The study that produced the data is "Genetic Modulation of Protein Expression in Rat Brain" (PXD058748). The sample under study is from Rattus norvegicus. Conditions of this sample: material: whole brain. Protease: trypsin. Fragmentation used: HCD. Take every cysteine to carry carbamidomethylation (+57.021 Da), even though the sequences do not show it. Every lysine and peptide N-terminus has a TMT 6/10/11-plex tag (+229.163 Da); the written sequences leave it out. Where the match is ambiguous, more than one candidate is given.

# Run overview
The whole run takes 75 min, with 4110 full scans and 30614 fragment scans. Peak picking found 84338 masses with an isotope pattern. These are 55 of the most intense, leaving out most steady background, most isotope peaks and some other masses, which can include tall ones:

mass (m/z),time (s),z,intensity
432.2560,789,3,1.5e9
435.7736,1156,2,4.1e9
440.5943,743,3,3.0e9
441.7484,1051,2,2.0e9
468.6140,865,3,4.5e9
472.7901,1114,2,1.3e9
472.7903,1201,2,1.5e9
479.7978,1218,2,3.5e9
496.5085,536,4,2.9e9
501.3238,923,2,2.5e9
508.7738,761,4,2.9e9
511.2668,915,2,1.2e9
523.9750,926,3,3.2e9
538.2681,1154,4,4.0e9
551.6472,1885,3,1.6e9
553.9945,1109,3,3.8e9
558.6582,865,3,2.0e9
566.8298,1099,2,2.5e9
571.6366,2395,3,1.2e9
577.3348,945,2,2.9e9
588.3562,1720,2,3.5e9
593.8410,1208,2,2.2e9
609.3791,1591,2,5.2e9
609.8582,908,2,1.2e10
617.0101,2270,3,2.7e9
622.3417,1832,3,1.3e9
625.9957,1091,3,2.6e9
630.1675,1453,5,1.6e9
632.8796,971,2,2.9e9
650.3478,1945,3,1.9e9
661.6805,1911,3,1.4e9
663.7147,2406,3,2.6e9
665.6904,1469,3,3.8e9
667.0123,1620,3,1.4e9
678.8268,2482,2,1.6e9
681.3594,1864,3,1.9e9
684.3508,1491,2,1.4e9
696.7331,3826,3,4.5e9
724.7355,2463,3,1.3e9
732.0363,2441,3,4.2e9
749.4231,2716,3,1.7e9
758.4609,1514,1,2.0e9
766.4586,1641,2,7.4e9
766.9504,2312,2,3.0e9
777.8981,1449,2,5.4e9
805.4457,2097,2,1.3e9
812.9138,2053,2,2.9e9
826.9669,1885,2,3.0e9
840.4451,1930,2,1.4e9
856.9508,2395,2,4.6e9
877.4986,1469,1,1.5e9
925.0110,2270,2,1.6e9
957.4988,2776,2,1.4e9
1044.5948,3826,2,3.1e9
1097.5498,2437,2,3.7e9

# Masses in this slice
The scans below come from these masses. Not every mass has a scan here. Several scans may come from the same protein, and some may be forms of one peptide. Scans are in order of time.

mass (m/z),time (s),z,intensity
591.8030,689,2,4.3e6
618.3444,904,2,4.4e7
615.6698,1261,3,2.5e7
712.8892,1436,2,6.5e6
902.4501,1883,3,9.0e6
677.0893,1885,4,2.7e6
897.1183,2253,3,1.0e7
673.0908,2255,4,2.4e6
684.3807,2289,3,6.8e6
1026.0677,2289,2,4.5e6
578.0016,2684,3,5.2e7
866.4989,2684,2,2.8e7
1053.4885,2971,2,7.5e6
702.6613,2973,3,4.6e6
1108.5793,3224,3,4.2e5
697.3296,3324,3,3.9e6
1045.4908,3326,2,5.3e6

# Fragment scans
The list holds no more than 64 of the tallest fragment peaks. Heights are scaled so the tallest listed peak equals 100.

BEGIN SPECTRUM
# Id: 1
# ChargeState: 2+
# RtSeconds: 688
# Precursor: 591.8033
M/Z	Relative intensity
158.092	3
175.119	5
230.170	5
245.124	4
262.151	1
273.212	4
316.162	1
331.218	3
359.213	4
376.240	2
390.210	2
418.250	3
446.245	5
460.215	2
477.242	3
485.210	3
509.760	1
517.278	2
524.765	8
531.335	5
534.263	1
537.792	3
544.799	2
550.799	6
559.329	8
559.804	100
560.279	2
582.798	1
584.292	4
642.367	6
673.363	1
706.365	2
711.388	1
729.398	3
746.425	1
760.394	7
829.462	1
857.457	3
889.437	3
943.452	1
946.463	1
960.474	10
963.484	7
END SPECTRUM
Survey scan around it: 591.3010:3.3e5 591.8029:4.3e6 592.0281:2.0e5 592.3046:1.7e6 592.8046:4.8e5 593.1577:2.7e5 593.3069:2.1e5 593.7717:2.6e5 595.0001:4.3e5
Assignment: ESLM(ox)SQSR (0.99)
Source protein: COMM domain-containing protein 1 (rCG_23272, A6JQ61)
Identified fragments:
y1-NH3+: 158.092
y1+: 175.119
whole tag: 230.170
y2-NH3+: 245.124
y2+: 262.151
a1+: 331.218
b1+: 359.213
y3+: 390.210
a2+: 418.250
b2+: 446.245
y4-NH3+: 460.215
y4+: 477.242
a3+: 531.335
b3+: 559.329
precursor-CH4SO++: 559.804
y5-CH4SO+: 560.279
precursor-H2O++: 582.798
b4-CH4SO+: 642.367
y6-CH4SO+: 673.363
b4+: 706.365
b5-CH4SO+: 729.398
y7-CH4SO+: 760.394
b6-CH4SO+: 857.457

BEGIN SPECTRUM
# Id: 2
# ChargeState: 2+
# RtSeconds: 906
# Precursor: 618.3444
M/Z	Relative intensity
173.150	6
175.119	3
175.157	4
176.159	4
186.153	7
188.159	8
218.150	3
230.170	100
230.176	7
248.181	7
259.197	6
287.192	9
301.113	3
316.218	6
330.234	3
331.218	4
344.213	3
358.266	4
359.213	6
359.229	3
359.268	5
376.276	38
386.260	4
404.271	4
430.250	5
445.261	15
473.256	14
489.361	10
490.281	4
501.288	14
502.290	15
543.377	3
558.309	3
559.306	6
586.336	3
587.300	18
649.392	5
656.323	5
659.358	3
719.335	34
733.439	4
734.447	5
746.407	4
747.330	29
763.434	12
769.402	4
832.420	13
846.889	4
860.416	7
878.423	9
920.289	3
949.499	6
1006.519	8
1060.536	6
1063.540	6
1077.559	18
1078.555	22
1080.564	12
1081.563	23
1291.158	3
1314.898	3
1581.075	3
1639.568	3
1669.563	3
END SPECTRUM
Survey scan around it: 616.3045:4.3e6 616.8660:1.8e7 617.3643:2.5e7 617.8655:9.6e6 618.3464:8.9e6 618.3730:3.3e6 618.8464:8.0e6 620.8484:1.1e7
Assignment: GGENCIK (0.99)
Source protein: Alpha-1-macroglobulin (A1m, Q63041)
Identified fragments:
whole tag: 230.170
a1+: 259.197
b1+: 287.192
internal GEN: 301.113
a2+: 316.218
b2+: 344.213
y1-H2O+: 358.266
y1+: 376.276
a3+: 445.261
b3+: 473.256
y2+: 489.361
a4+: 559.306
b4+: 587.300
y3+: 649.392
a5+: 719.335
y4-NH3+: 746.407
b5+: 747.330
y4+: 763.434
a6+: 832.420
b6+: 860.416
y6+: 949.499

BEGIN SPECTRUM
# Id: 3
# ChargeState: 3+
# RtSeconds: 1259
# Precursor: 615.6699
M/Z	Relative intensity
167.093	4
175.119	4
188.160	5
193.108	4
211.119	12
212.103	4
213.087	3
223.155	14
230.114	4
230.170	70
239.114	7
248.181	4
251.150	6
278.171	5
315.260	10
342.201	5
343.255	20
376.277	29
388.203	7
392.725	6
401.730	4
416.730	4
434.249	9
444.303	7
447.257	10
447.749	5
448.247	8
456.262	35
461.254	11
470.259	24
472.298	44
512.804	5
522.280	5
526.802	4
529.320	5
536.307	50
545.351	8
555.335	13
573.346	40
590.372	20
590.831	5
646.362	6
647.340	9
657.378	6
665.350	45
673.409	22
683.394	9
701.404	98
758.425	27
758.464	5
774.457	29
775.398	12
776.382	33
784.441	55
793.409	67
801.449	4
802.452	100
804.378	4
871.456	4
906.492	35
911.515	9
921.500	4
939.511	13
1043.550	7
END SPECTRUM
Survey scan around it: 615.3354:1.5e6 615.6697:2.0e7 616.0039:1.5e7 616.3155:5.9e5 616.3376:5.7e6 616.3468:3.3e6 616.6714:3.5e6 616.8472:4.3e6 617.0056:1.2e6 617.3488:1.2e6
Assignment: LETQTHIQECK (0.99)
Source protein: Mucolipin TRP cation channel 1 (Mcoln1, D3ZRF9)
Identified fragments:
internal TH-CO: 211.119
internal TQ-H2O: 212.103
internal HI-CO: 223.155
internal TQ: 230.114
whole tag: 230.170
internal TH: 239.114
internal HI: 251.150
a1+: 315.260
b1+: 343.255
y1+: 376.277
y4-H2O++: 388.203
a2+: 444.303
b6-H2O++: 461.254
b6++: 470.259
b2+: 472.298
y6++: 522.280
b7++: 526.802
y2+: 536.307
a3+: 545.351
b3-H2O+: 555.335
b3+: 573.346
b8++: 590.831
y3-H2O+: 647.340
y3+: 665.350
a4+: 673.409
b4-H2O+: 683.394
b4+: 701.404
a5+: 774.457
y4-H2O+: 775.398
y4-NH3+: 776.382
b5-H2O+: 784.441
y4+: 793.409
b5+: 802.452
y5+: 906.492
a6+: 911.515
b6-H2O+: 921.500
b6+: 939.511
y6+: 1043.550

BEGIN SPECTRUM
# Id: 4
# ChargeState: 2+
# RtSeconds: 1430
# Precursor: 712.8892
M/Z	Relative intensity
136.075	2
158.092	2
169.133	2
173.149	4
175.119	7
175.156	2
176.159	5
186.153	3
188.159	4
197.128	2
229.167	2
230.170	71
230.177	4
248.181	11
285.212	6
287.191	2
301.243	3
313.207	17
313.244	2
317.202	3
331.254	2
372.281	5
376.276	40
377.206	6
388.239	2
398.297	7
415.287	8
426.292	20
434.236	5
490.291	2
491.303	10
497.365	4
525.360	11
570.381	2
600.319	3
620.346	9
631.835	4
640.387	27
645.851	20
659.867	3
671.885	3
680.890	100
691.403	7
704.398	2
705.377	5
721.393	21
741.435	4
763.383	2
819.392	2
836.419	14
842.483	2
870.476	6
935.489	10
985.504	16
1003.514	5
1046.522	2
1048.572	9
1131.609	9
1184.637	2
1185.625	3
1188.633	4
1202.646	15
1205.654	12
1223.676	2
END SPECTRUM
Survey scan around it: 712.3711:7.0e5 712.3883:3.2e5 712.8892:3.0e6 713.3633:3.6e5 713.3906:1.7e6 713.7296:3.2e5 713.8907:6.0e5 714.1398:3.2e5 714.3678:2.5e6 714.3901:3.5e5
Assignment: M(ox)LVDTEDK (0.99)
Source protein: CAP-Gly domain-containing linker protein 1 (Clip1, Q9JK25)
Identified fragments:
whole tag: 230.170
y1+: 376.276
b1+: 377.206
b2-CH4SO+: 426.292
b2+: 490.291
y2+: 491.303
b3-CH4SO+: 525.360
y3+: 620.346
b4-CH4SO+: 640.387
precursor-CH4SO++: 680.890
y4+: 721.393
b5-CH4SO+: 741.435
y5-NH3+: 819.392
y5+: 836.419
b6-CH4SO+: 870.476
y6+: 935.489
b7-CH4SO+: 985.504
y7+: 1048.572

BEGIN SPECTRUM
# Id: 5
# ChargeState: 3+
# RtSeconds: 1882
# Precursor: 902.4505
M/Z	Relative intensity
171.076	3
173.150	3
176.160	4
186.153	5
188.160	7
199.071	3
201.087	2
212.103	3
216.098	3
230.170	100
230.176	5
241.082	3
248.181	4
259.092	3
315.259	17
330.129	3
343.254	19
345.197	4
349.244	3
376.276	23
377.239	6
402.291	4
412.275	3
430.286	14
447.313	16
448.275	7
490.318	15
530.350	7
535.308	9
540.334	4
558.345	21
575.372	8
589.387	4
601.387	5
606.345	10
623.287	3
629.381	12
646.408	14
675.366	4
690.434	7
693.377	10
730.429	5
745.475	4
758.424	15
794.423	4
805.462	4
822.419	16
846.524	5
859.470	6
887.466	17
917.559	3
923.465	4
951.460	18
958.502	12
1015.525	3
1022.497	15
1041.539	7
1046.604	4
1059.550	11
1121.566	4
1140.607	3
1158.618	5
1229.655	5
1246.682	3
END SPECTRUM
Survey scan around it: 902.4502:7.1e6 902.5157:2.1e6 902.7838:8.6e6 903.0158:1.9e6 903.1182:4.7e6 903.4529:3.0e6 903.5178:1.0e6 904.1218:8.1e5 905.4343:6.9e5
Assignment: FASASEEAVSTQTSM(ox)QDTVNK (0.99)
Source protein: CAP-Gly domain-containing linker protein 1 (Clip1, Q9JK25)
Identified fragments:
whole tag: 230.170
internal EEA: 330.129
a1+: 349.244
y1+: 376.276
b1+: 377.239
b2+: 448.275
y2+: 490.318
b3+: 535.308
y3+: 589.387
b4+: 606.345
b5-H2O+: 675.366
y4+: 690.434
b5+: 693.377
a6+: 794.423
y5+: 805.462
b6+: 822.419
a7+: 923.465
b7+: 951.460
b8+: 1022.497
b9+: 1121.566
Likely co-fragmented peptide: LSQAEEATVAQAK [z=2] - b2+ 430.286, y2+ 447.313, b3+ 558.345, y3+ 575.372, b4+ 629.381, y4+ 646.408, y5+ 745.475, b5+ 758.424, y6+ 846.524, b6+ 887.466, y7+ 917.559, b7+ 958.502, y8+ 1046.604, b8+ 1059.550, b9+ 1158.618, b10+ 1229.655, y10+ 1246.682

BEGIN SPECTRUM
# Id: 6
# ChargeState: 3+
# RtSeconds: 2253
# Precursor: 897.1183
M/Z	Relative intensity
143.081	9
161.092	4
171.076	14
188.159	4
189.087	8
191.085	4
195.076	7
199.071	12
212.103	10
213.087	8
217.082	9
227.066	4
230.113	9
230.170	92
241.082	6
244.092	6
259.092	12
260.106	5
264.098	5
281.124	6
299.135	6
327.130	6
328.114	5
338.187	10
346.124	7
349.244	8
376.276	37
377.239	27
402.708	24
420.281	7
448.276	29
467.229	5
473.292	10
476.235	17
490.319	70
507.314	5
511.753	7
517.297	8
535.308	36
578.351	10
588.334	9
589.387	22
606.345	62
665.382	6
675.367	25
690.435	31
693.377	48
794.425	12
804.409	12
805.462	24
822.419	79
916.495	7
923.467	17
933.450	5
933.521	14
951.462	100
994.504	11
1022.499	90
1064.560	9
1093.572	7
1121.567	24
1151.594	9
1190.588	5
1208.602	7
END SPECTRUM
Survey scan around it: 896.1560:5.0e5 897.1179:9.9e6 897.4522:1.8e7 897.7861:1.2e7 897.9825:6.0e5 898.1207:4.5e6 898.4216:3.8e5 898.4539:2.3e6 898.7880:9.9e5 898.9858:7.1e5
Relative to scan 5, the neutral mass is about 16.00 Da lighter. Recurring here: that scan's b7+, b8+, b9+, y1+, y2+, y3+, y4+ and y5+.
Assignment: FASASEEAVSTQTSMQDTVNK (0.99)
Source protein: CAP-Gly domain-containing linker protein 1 (Clip1, Q9JK25)
Identified fragments:
internal ST-CO: 161.092
internal ST-H2O: 171.076
internal ST: 189.087
internal SE-H2O: 199.071
internal TQ-H2O: 212.103
internal SE: 217.082
internal TQ: 230.113
whole tag: 230.170
internal EE-H2O: 241.082
internal QD: 244.092
internal EE: 259.092
internal MQ: 260.106
internal SEE-H2O: 328.114
internal SEE: 346.124
a1+: 349.244
y1+: 376.276
b1+: 377.239
a2+: 420.281
b2+: 448.276
y2-NH3+: 473.292
y2+: 490.319
a3+: 507.314
b3-H2O+: 517.297
b3+: 535.308
a4+: 578.351
b4-H2O+: 588.334
y3+: 589.387
b4+: 606.345
a5+: 665.382
b5-H2O+: 675.367
y4+: 690.435
b5+: 693.377
a6+: 794.425
b6-H2O+: 804.409
y5+: 805.462
b6+: 822.419
y6-NH3+: 916.495
a7+: 923.467
b7-H2O+: 933.450
y6+: 933.521
b7+: 951.462
a8+: 994.504
b8+: 1022.499
y7+: 1064.560
a9+: 1093.572
b9+: 1121.567
y8+: 1151.594
b10-H2O+: 1190.588
b10+: 1208.602

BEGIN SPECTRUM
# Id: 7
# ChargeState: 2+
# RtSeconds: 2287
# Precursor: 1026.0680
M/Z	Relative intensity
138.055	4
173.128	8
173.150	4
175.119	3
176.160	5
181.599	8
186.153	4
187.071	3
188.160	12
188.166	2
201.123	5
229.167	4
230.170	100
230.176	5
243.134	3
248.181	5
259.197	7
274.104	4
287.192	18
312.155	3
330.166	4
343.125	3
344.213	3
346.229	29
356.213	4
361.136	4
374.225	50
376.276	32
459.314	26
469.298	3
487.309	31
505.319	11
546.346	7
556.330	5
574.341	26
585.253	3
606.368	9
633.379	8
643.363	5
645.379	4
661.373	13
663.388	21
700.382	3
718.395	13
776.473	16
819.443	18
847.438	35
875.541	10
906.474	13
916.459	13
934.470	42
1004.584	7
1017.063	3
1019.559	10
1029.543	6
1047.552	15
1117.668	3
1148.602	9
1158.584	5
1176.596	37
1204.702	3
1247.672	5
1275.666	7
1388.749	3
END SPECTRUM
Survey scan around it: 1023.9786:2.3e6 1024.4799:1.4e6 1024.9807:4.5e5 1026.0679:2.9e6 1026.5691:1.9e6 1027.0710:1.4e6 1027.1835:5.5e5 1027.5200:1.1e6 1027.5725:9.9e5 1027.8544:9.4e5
Assignment: GSISSGESIEVLGTEK (0.99)
Source protein: SMCR8-C9orf72 complex subunit (Smcr8, D3ZJR6)
Identified fragments:
internal SI-CO: 173.128
internal GE: 187.071
internal SI: 201.123
whole tag: 230.170
internal IE: 243.134
a1+: 259.197
internal SGE: 274.104
b1+: 287.192
internal ESI-H2O: 312.155
internal ESI: 330.166
a2+: 346.229
b2-H2O+: 356.213
internal SSGE: 361.136
b2+: 374.225
y1+: 376.276
a3+: 459.314
b3-H2O+: 469.298
b3+: 487.309
y2+: 505.319
a4+: 546.346
b4-H2O+: 556.330
b4+: 574.341
y3+: 606.368
a5+: 633.379
b5-H2O+: 643.363
y4-H2O+: 645.379
b5+: 661.373
y4+: 663.388
b6-H2O+: 700.382
b6+: 718.395
y5+: 776.473
a7+: 819.443
b7+: 847.438
y6+: 875.541
a8+: 906.474
b8-H2O+: 916.459
b8+: 934.470
y7+: 1004.584
precursor-H2O++: 1017.063
a9+: 1019.559
b9-H2O+: 1029.543
b9+: 1047.552
y8+: 1117.668
a10+: 1148.602
b10-H2O+: 1158.584
b10+: 1176.596
y9+: 1204.702
a11+: 1247.672
b11+: 1275.666
b12+: 1388.749

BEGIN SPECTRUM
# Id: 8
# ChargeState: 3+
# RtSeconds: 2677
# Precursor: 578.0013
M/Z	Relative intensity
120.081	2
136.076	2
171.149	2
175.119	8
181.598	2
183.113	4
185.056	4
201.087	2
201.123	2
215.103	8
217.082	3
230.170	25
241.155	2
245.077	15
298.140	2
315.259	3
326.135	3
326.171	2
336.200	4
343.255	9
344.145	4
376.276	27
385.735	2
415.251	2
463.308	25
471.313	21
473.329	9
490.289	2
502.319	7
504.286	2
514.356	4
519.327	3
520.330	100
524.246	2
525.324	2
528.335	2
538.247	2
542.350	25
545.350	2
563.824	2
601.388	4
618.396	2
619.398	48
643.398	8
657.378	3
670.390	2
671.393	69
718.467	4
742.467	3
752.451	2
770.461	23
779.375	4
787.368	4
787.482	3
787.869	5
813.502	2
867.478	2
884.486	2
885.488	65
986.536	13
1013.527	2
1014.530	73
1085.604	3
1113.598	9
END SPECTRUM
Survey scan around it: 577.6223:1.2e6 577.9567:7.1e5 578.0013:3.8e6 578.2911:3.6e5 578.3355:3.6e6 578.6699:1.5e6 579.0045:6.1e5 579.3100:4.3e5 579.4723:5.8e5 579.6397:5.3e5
Assignment: LQAEVDEVVGSK (0.99)
Source protein: Cytochrome P450, family 46, subfamily a, polypeptide 1 (Cyp46a1, A0ABK0LFA2)
Identified fragments:
internal AE: 201.087
internal VD: 215.103
internal DE-CO: 217.082
whole tag: 230.170
internal DE: 245.077
a1+: 315.259
internal EVD-H2O: 326.135
b1+: 343.255
internal EVD: 344.145
y1+: 376.276
y6-H2O++: 415.251
y2+: 463.308
b2+: 471.313
y3-H2O+: 502.319
a3+: 514.356
y3+: 520.330
b3-NH3+: 525.324
b3+: 542.350
y4-H2O+: 601.388
y4+: 619.398
a4+: 643.398
b4+: 671.393
y5+: 718.467
a5+: 742.467
b5-H2O+: 752.451
b5+: 770.461
b6-H2O+: 867.478
b6+: 885.488
a7+: 986.536
b7+: 1014.530
a8+: 1085.604
b8+: 1113.598

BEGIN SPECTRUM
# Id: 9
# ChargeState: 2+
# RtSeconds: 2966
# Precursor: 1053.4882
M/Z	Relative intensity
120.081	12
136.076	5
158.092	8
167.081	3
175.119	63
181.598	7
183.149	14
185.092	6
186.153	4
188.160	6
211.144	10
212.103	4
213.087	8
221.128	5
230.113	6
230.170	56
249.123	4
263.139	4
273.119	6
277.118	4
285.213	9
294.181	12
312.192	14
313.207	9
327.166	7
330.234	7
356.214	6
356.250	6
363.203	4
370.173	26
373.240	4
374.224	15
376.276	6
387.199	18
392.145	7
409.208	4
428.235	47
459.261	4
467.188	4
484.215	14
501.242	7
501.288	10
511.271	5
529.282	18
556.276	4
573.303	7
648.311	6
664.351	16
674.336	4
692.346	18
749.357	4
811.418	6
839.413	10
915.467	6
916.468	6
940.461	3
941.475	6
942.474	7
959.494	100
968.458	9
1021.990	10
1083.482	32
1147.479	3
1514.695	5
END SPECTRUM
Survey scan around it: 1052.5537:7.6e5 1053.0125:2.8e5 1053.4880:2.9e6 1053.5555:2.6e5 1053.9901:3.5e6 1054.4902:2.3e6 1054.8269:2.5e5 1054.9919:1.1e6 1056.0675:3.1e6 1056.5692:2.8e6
Assignment: M(ox)DTYFEDPLTFNPDR (0.90)
Source protein: Cytochrome P450, family 46, subfamily a, polypeptide 1 (Cyp46a1, A0ABK0LFA2)
Identified fragments:
imm F: 120.081
imm Y: 136.076
y1-NH3+: 158.092
y1+: 175.119
whole tag: 230.170
y2-NH3+: 273.119
internal PLT-H2O: 294.181
internal PLT: 312.192
y3-NH3+: 370.173
y3+: 387.199
internal FED: 392.145
b2-CH4SO+: 428.235
internal PLTF: 459.261
y4-NH3+: 484.215
y4+: 501.242
b3-CH4SO+: 529.282
internal PLTFN: 573.303
y5+: 648.311
b4-CH4SO+: 692.346
y6+: 749.357
b5-CH4SO+: 839.413
y8-H2O+: 941.475
y8-NH3+: 942.474
y8+: 959.494
b6-CH4SO+: 968.458
b7-CH4SO+: 1083.482
b7+: 1147.479

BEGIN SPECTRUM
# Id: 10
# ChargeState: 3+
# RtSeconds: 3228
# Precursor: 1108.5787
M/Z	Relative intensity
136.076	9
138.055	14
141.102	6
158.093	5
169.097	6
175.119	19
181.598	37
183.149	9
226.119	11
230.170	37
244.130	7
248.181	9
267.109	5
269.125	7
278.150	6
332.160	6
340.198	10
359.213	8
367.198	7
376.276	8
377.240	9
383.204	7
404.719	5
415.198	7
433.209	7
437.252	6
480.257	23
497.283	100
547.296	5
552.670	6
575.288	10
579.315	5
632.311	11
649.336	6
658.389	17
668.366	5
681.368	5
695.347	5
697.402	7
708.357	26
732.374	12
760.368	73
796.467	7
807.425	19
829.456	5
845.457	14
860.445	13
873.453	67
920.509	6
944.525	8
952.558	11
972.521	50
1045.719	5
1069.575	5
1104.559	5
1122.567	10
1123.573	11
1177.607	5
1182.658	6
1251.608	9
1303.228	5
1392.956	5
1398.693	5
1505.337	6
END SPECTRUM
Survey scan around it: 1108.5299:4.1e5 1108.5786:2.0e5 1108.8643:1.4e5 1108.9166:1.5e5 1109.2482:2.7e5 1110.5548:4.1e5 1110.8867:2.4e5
Assignment: ESEGQLVPLPTPAYTLSDEDGVVSIPPQR (0.99)
Source protein: SMCR8-C9orf72 complex subunit (Smcr8, D3ZJR6)
Identified fragments:
imm Y: 136.076
internal PA-CO: 141.102
y1-NH3+: 158.093
internal PA: 169.097
y1+: 175.119
internal PQ: 226.119
whole tag: 230.170
internal PAY: 332.160
y6-H2O++: 340.198
b1+: 359.213
internal PTPA: 367.198
y3-NH3+: 383.204
internal TPAY: 433.209
y4-NH3+: 480.257
y4+: 497.283
a3+: 547.296
b3+: 575.288
b4+: 632.311
y6+: 697.402
a5+: 732.374
b5+: 760.368
y7+: 796.467
a6+: 845.457
b6+: 873.453
a7+: 944.525
y9+: 952.558
b7+: 972.521
b8+: 1069.575
b9+: 1182.658
y13+: 1398.693

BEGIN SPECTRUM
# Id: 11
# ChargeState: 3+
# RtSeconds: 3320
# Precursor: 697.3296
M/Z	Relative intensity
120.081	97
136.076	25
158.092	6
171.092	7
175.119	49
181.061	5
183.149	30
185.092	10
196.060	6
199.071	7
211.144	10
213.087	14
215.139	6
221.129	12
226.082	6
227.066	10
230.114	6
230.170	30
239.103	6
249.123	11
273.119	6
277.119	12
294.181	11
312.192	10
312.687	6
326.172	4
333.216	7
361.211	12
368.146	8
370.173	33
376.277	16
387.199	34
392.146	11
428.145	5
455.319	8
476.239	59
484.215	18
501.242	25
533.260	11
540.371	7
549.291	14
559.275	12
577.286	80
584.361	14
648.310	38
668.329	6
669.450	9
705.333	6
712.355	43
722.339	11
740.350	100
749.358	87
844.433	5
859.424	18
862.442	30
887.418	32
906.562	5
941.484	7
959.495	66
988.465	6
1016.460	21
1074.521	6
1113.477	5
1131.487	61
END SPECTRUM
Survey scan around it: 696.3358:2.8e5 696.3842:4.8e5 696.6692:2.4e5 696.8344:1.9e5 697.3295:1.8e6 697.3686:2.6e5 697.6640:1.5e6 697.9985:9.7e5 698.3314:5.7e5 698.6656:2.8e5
Relative to scan 9, the neutral mass is about 15.99 Da lighter. Recurring here: that scan's y1+, y3+, y4+, y5+, y6+ and y8+. Shifted by that mass: scan 9's b7+ to 1131.487.
Assignment: MDTYFEDPLTFNPDR (0.99)
Source protein: Cytochrome P450, family 46, subfamily a, polypeptide 1 (Cyp46a1, A0ABK0LFA2)
Identified fragments:
imm F: 120.081
imm Y: 136.076
y1-NH3+: 158.092
y1+: 175.119
internal PL-CO: 183.149
internal DP-CO: 185.092
internal PL: 211.144
internal DP: 213.087
internal LT: 215.139
internal TF-CO: 221.129
whole tag: 230.170
internal TF: 249.123
y2-NH3+: 273.119
internal FE: 277.119
internal PLT-H2O: 294.181
internal PLT: 312.192
internal DPL: 326.172
a1+: 333.216
b1+: 361.211
y3-NH3+: 370.173
y3+: 387.199
internal FED: 392.146
b2+: 476.239
y4-NH3+: 484.215
y4+: 501.242
a3+: 549.291
b3-H2O+: 559.275
b3+: 577.286
y5+: 648.310
a4+: 712.355
b4-H2O+: 722.339
b4+: 740.350
y6+: 749.358
y7-H2O+: 844.433
a5+: 859.424
y7+: 862.442
b5+: 887.418
y8-H2O+: 941.484
y8+: 959.495
a6+: 988.465
b6+: 1016.460
y9+: 1074.521
b7-H2O+: 1113.477
b7+: 1131.487

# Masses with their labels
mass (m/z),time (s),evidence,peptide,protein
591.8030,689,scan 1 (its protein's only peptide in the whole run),ESLM(ox)SQSR,COMM domain-containing protein 1 (A6JQ61) (rests on one peptide)
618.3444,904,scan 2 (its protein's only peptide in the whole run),GGENCIK,A1m (rests on one peptide)
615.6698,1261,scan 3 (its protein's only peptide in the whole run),LETQTHIQECK,Mcoln1 (rests on one peptide)
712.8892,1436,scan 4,M(ox)LVDTEDK,Clip1
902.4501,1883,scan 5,FASASEEAVSTQTSM(ox)QDTVNK,Clip1
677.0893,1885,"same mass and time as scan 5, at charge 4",FASASEEAVSTQTSM(ox)QDTVNK,Clip1
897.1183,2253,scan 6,FASASEEAVSTQTSMQDTVNK,Clip1
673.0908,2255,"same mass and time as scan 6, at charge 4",FASASEEAVSTQTSMQDTVNK,Clip1
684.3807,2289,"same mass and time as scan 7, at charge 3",GSISSGESIEVLGTEK,Smcr8
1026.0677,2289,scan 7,GSISSGESIEVLGTEK,Smcr8
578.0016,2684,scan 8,LQAEVDEVVGSK,Cyp46a1
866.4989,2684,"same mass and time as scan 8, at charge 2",LQAEVDEVVGSK,Cyp46a1
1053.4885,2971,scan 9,M(ox)DTYFEDPLTFNPDR,Cyp46a1
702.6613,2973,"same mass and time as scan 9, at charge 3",M(ox)DTYFEDPLTFNPDR,Cyp46a1
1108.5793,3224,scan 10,ESEGQLVPLPTPAYTLSDEDGVVSIPPQR,Smcr8
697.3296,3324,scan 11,MDTYFEDPLTFNPDR,Cyp46a1
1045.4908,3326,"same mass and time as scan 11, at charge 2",MDTYFEDPLTFNPDR,Cyp46a1

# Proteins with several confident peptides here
- Scans 4, 5 and 6: 2 peptides of CAP-Gly domain-containing linker protein 1 (Clip1, Q9JK25). These scans cover residues 733-753 and 923-930 of its 1320 residues.
- Scans 7 and 10: 2 peptides of SMCR8-C9orf72 complex subunit (Smcr8, D3ZJR6). These scans cover residues 463-478 and 588-616 of its 935 residues.
- Scans 8, 9 and 11: 2 peptides of Cytochrome P450, family 46, subfamily a, polypeptide 1 (Cyp46a1, A0ABK0LFA2). These scans cover residues 328-339 and 401-415 of its 507 residues.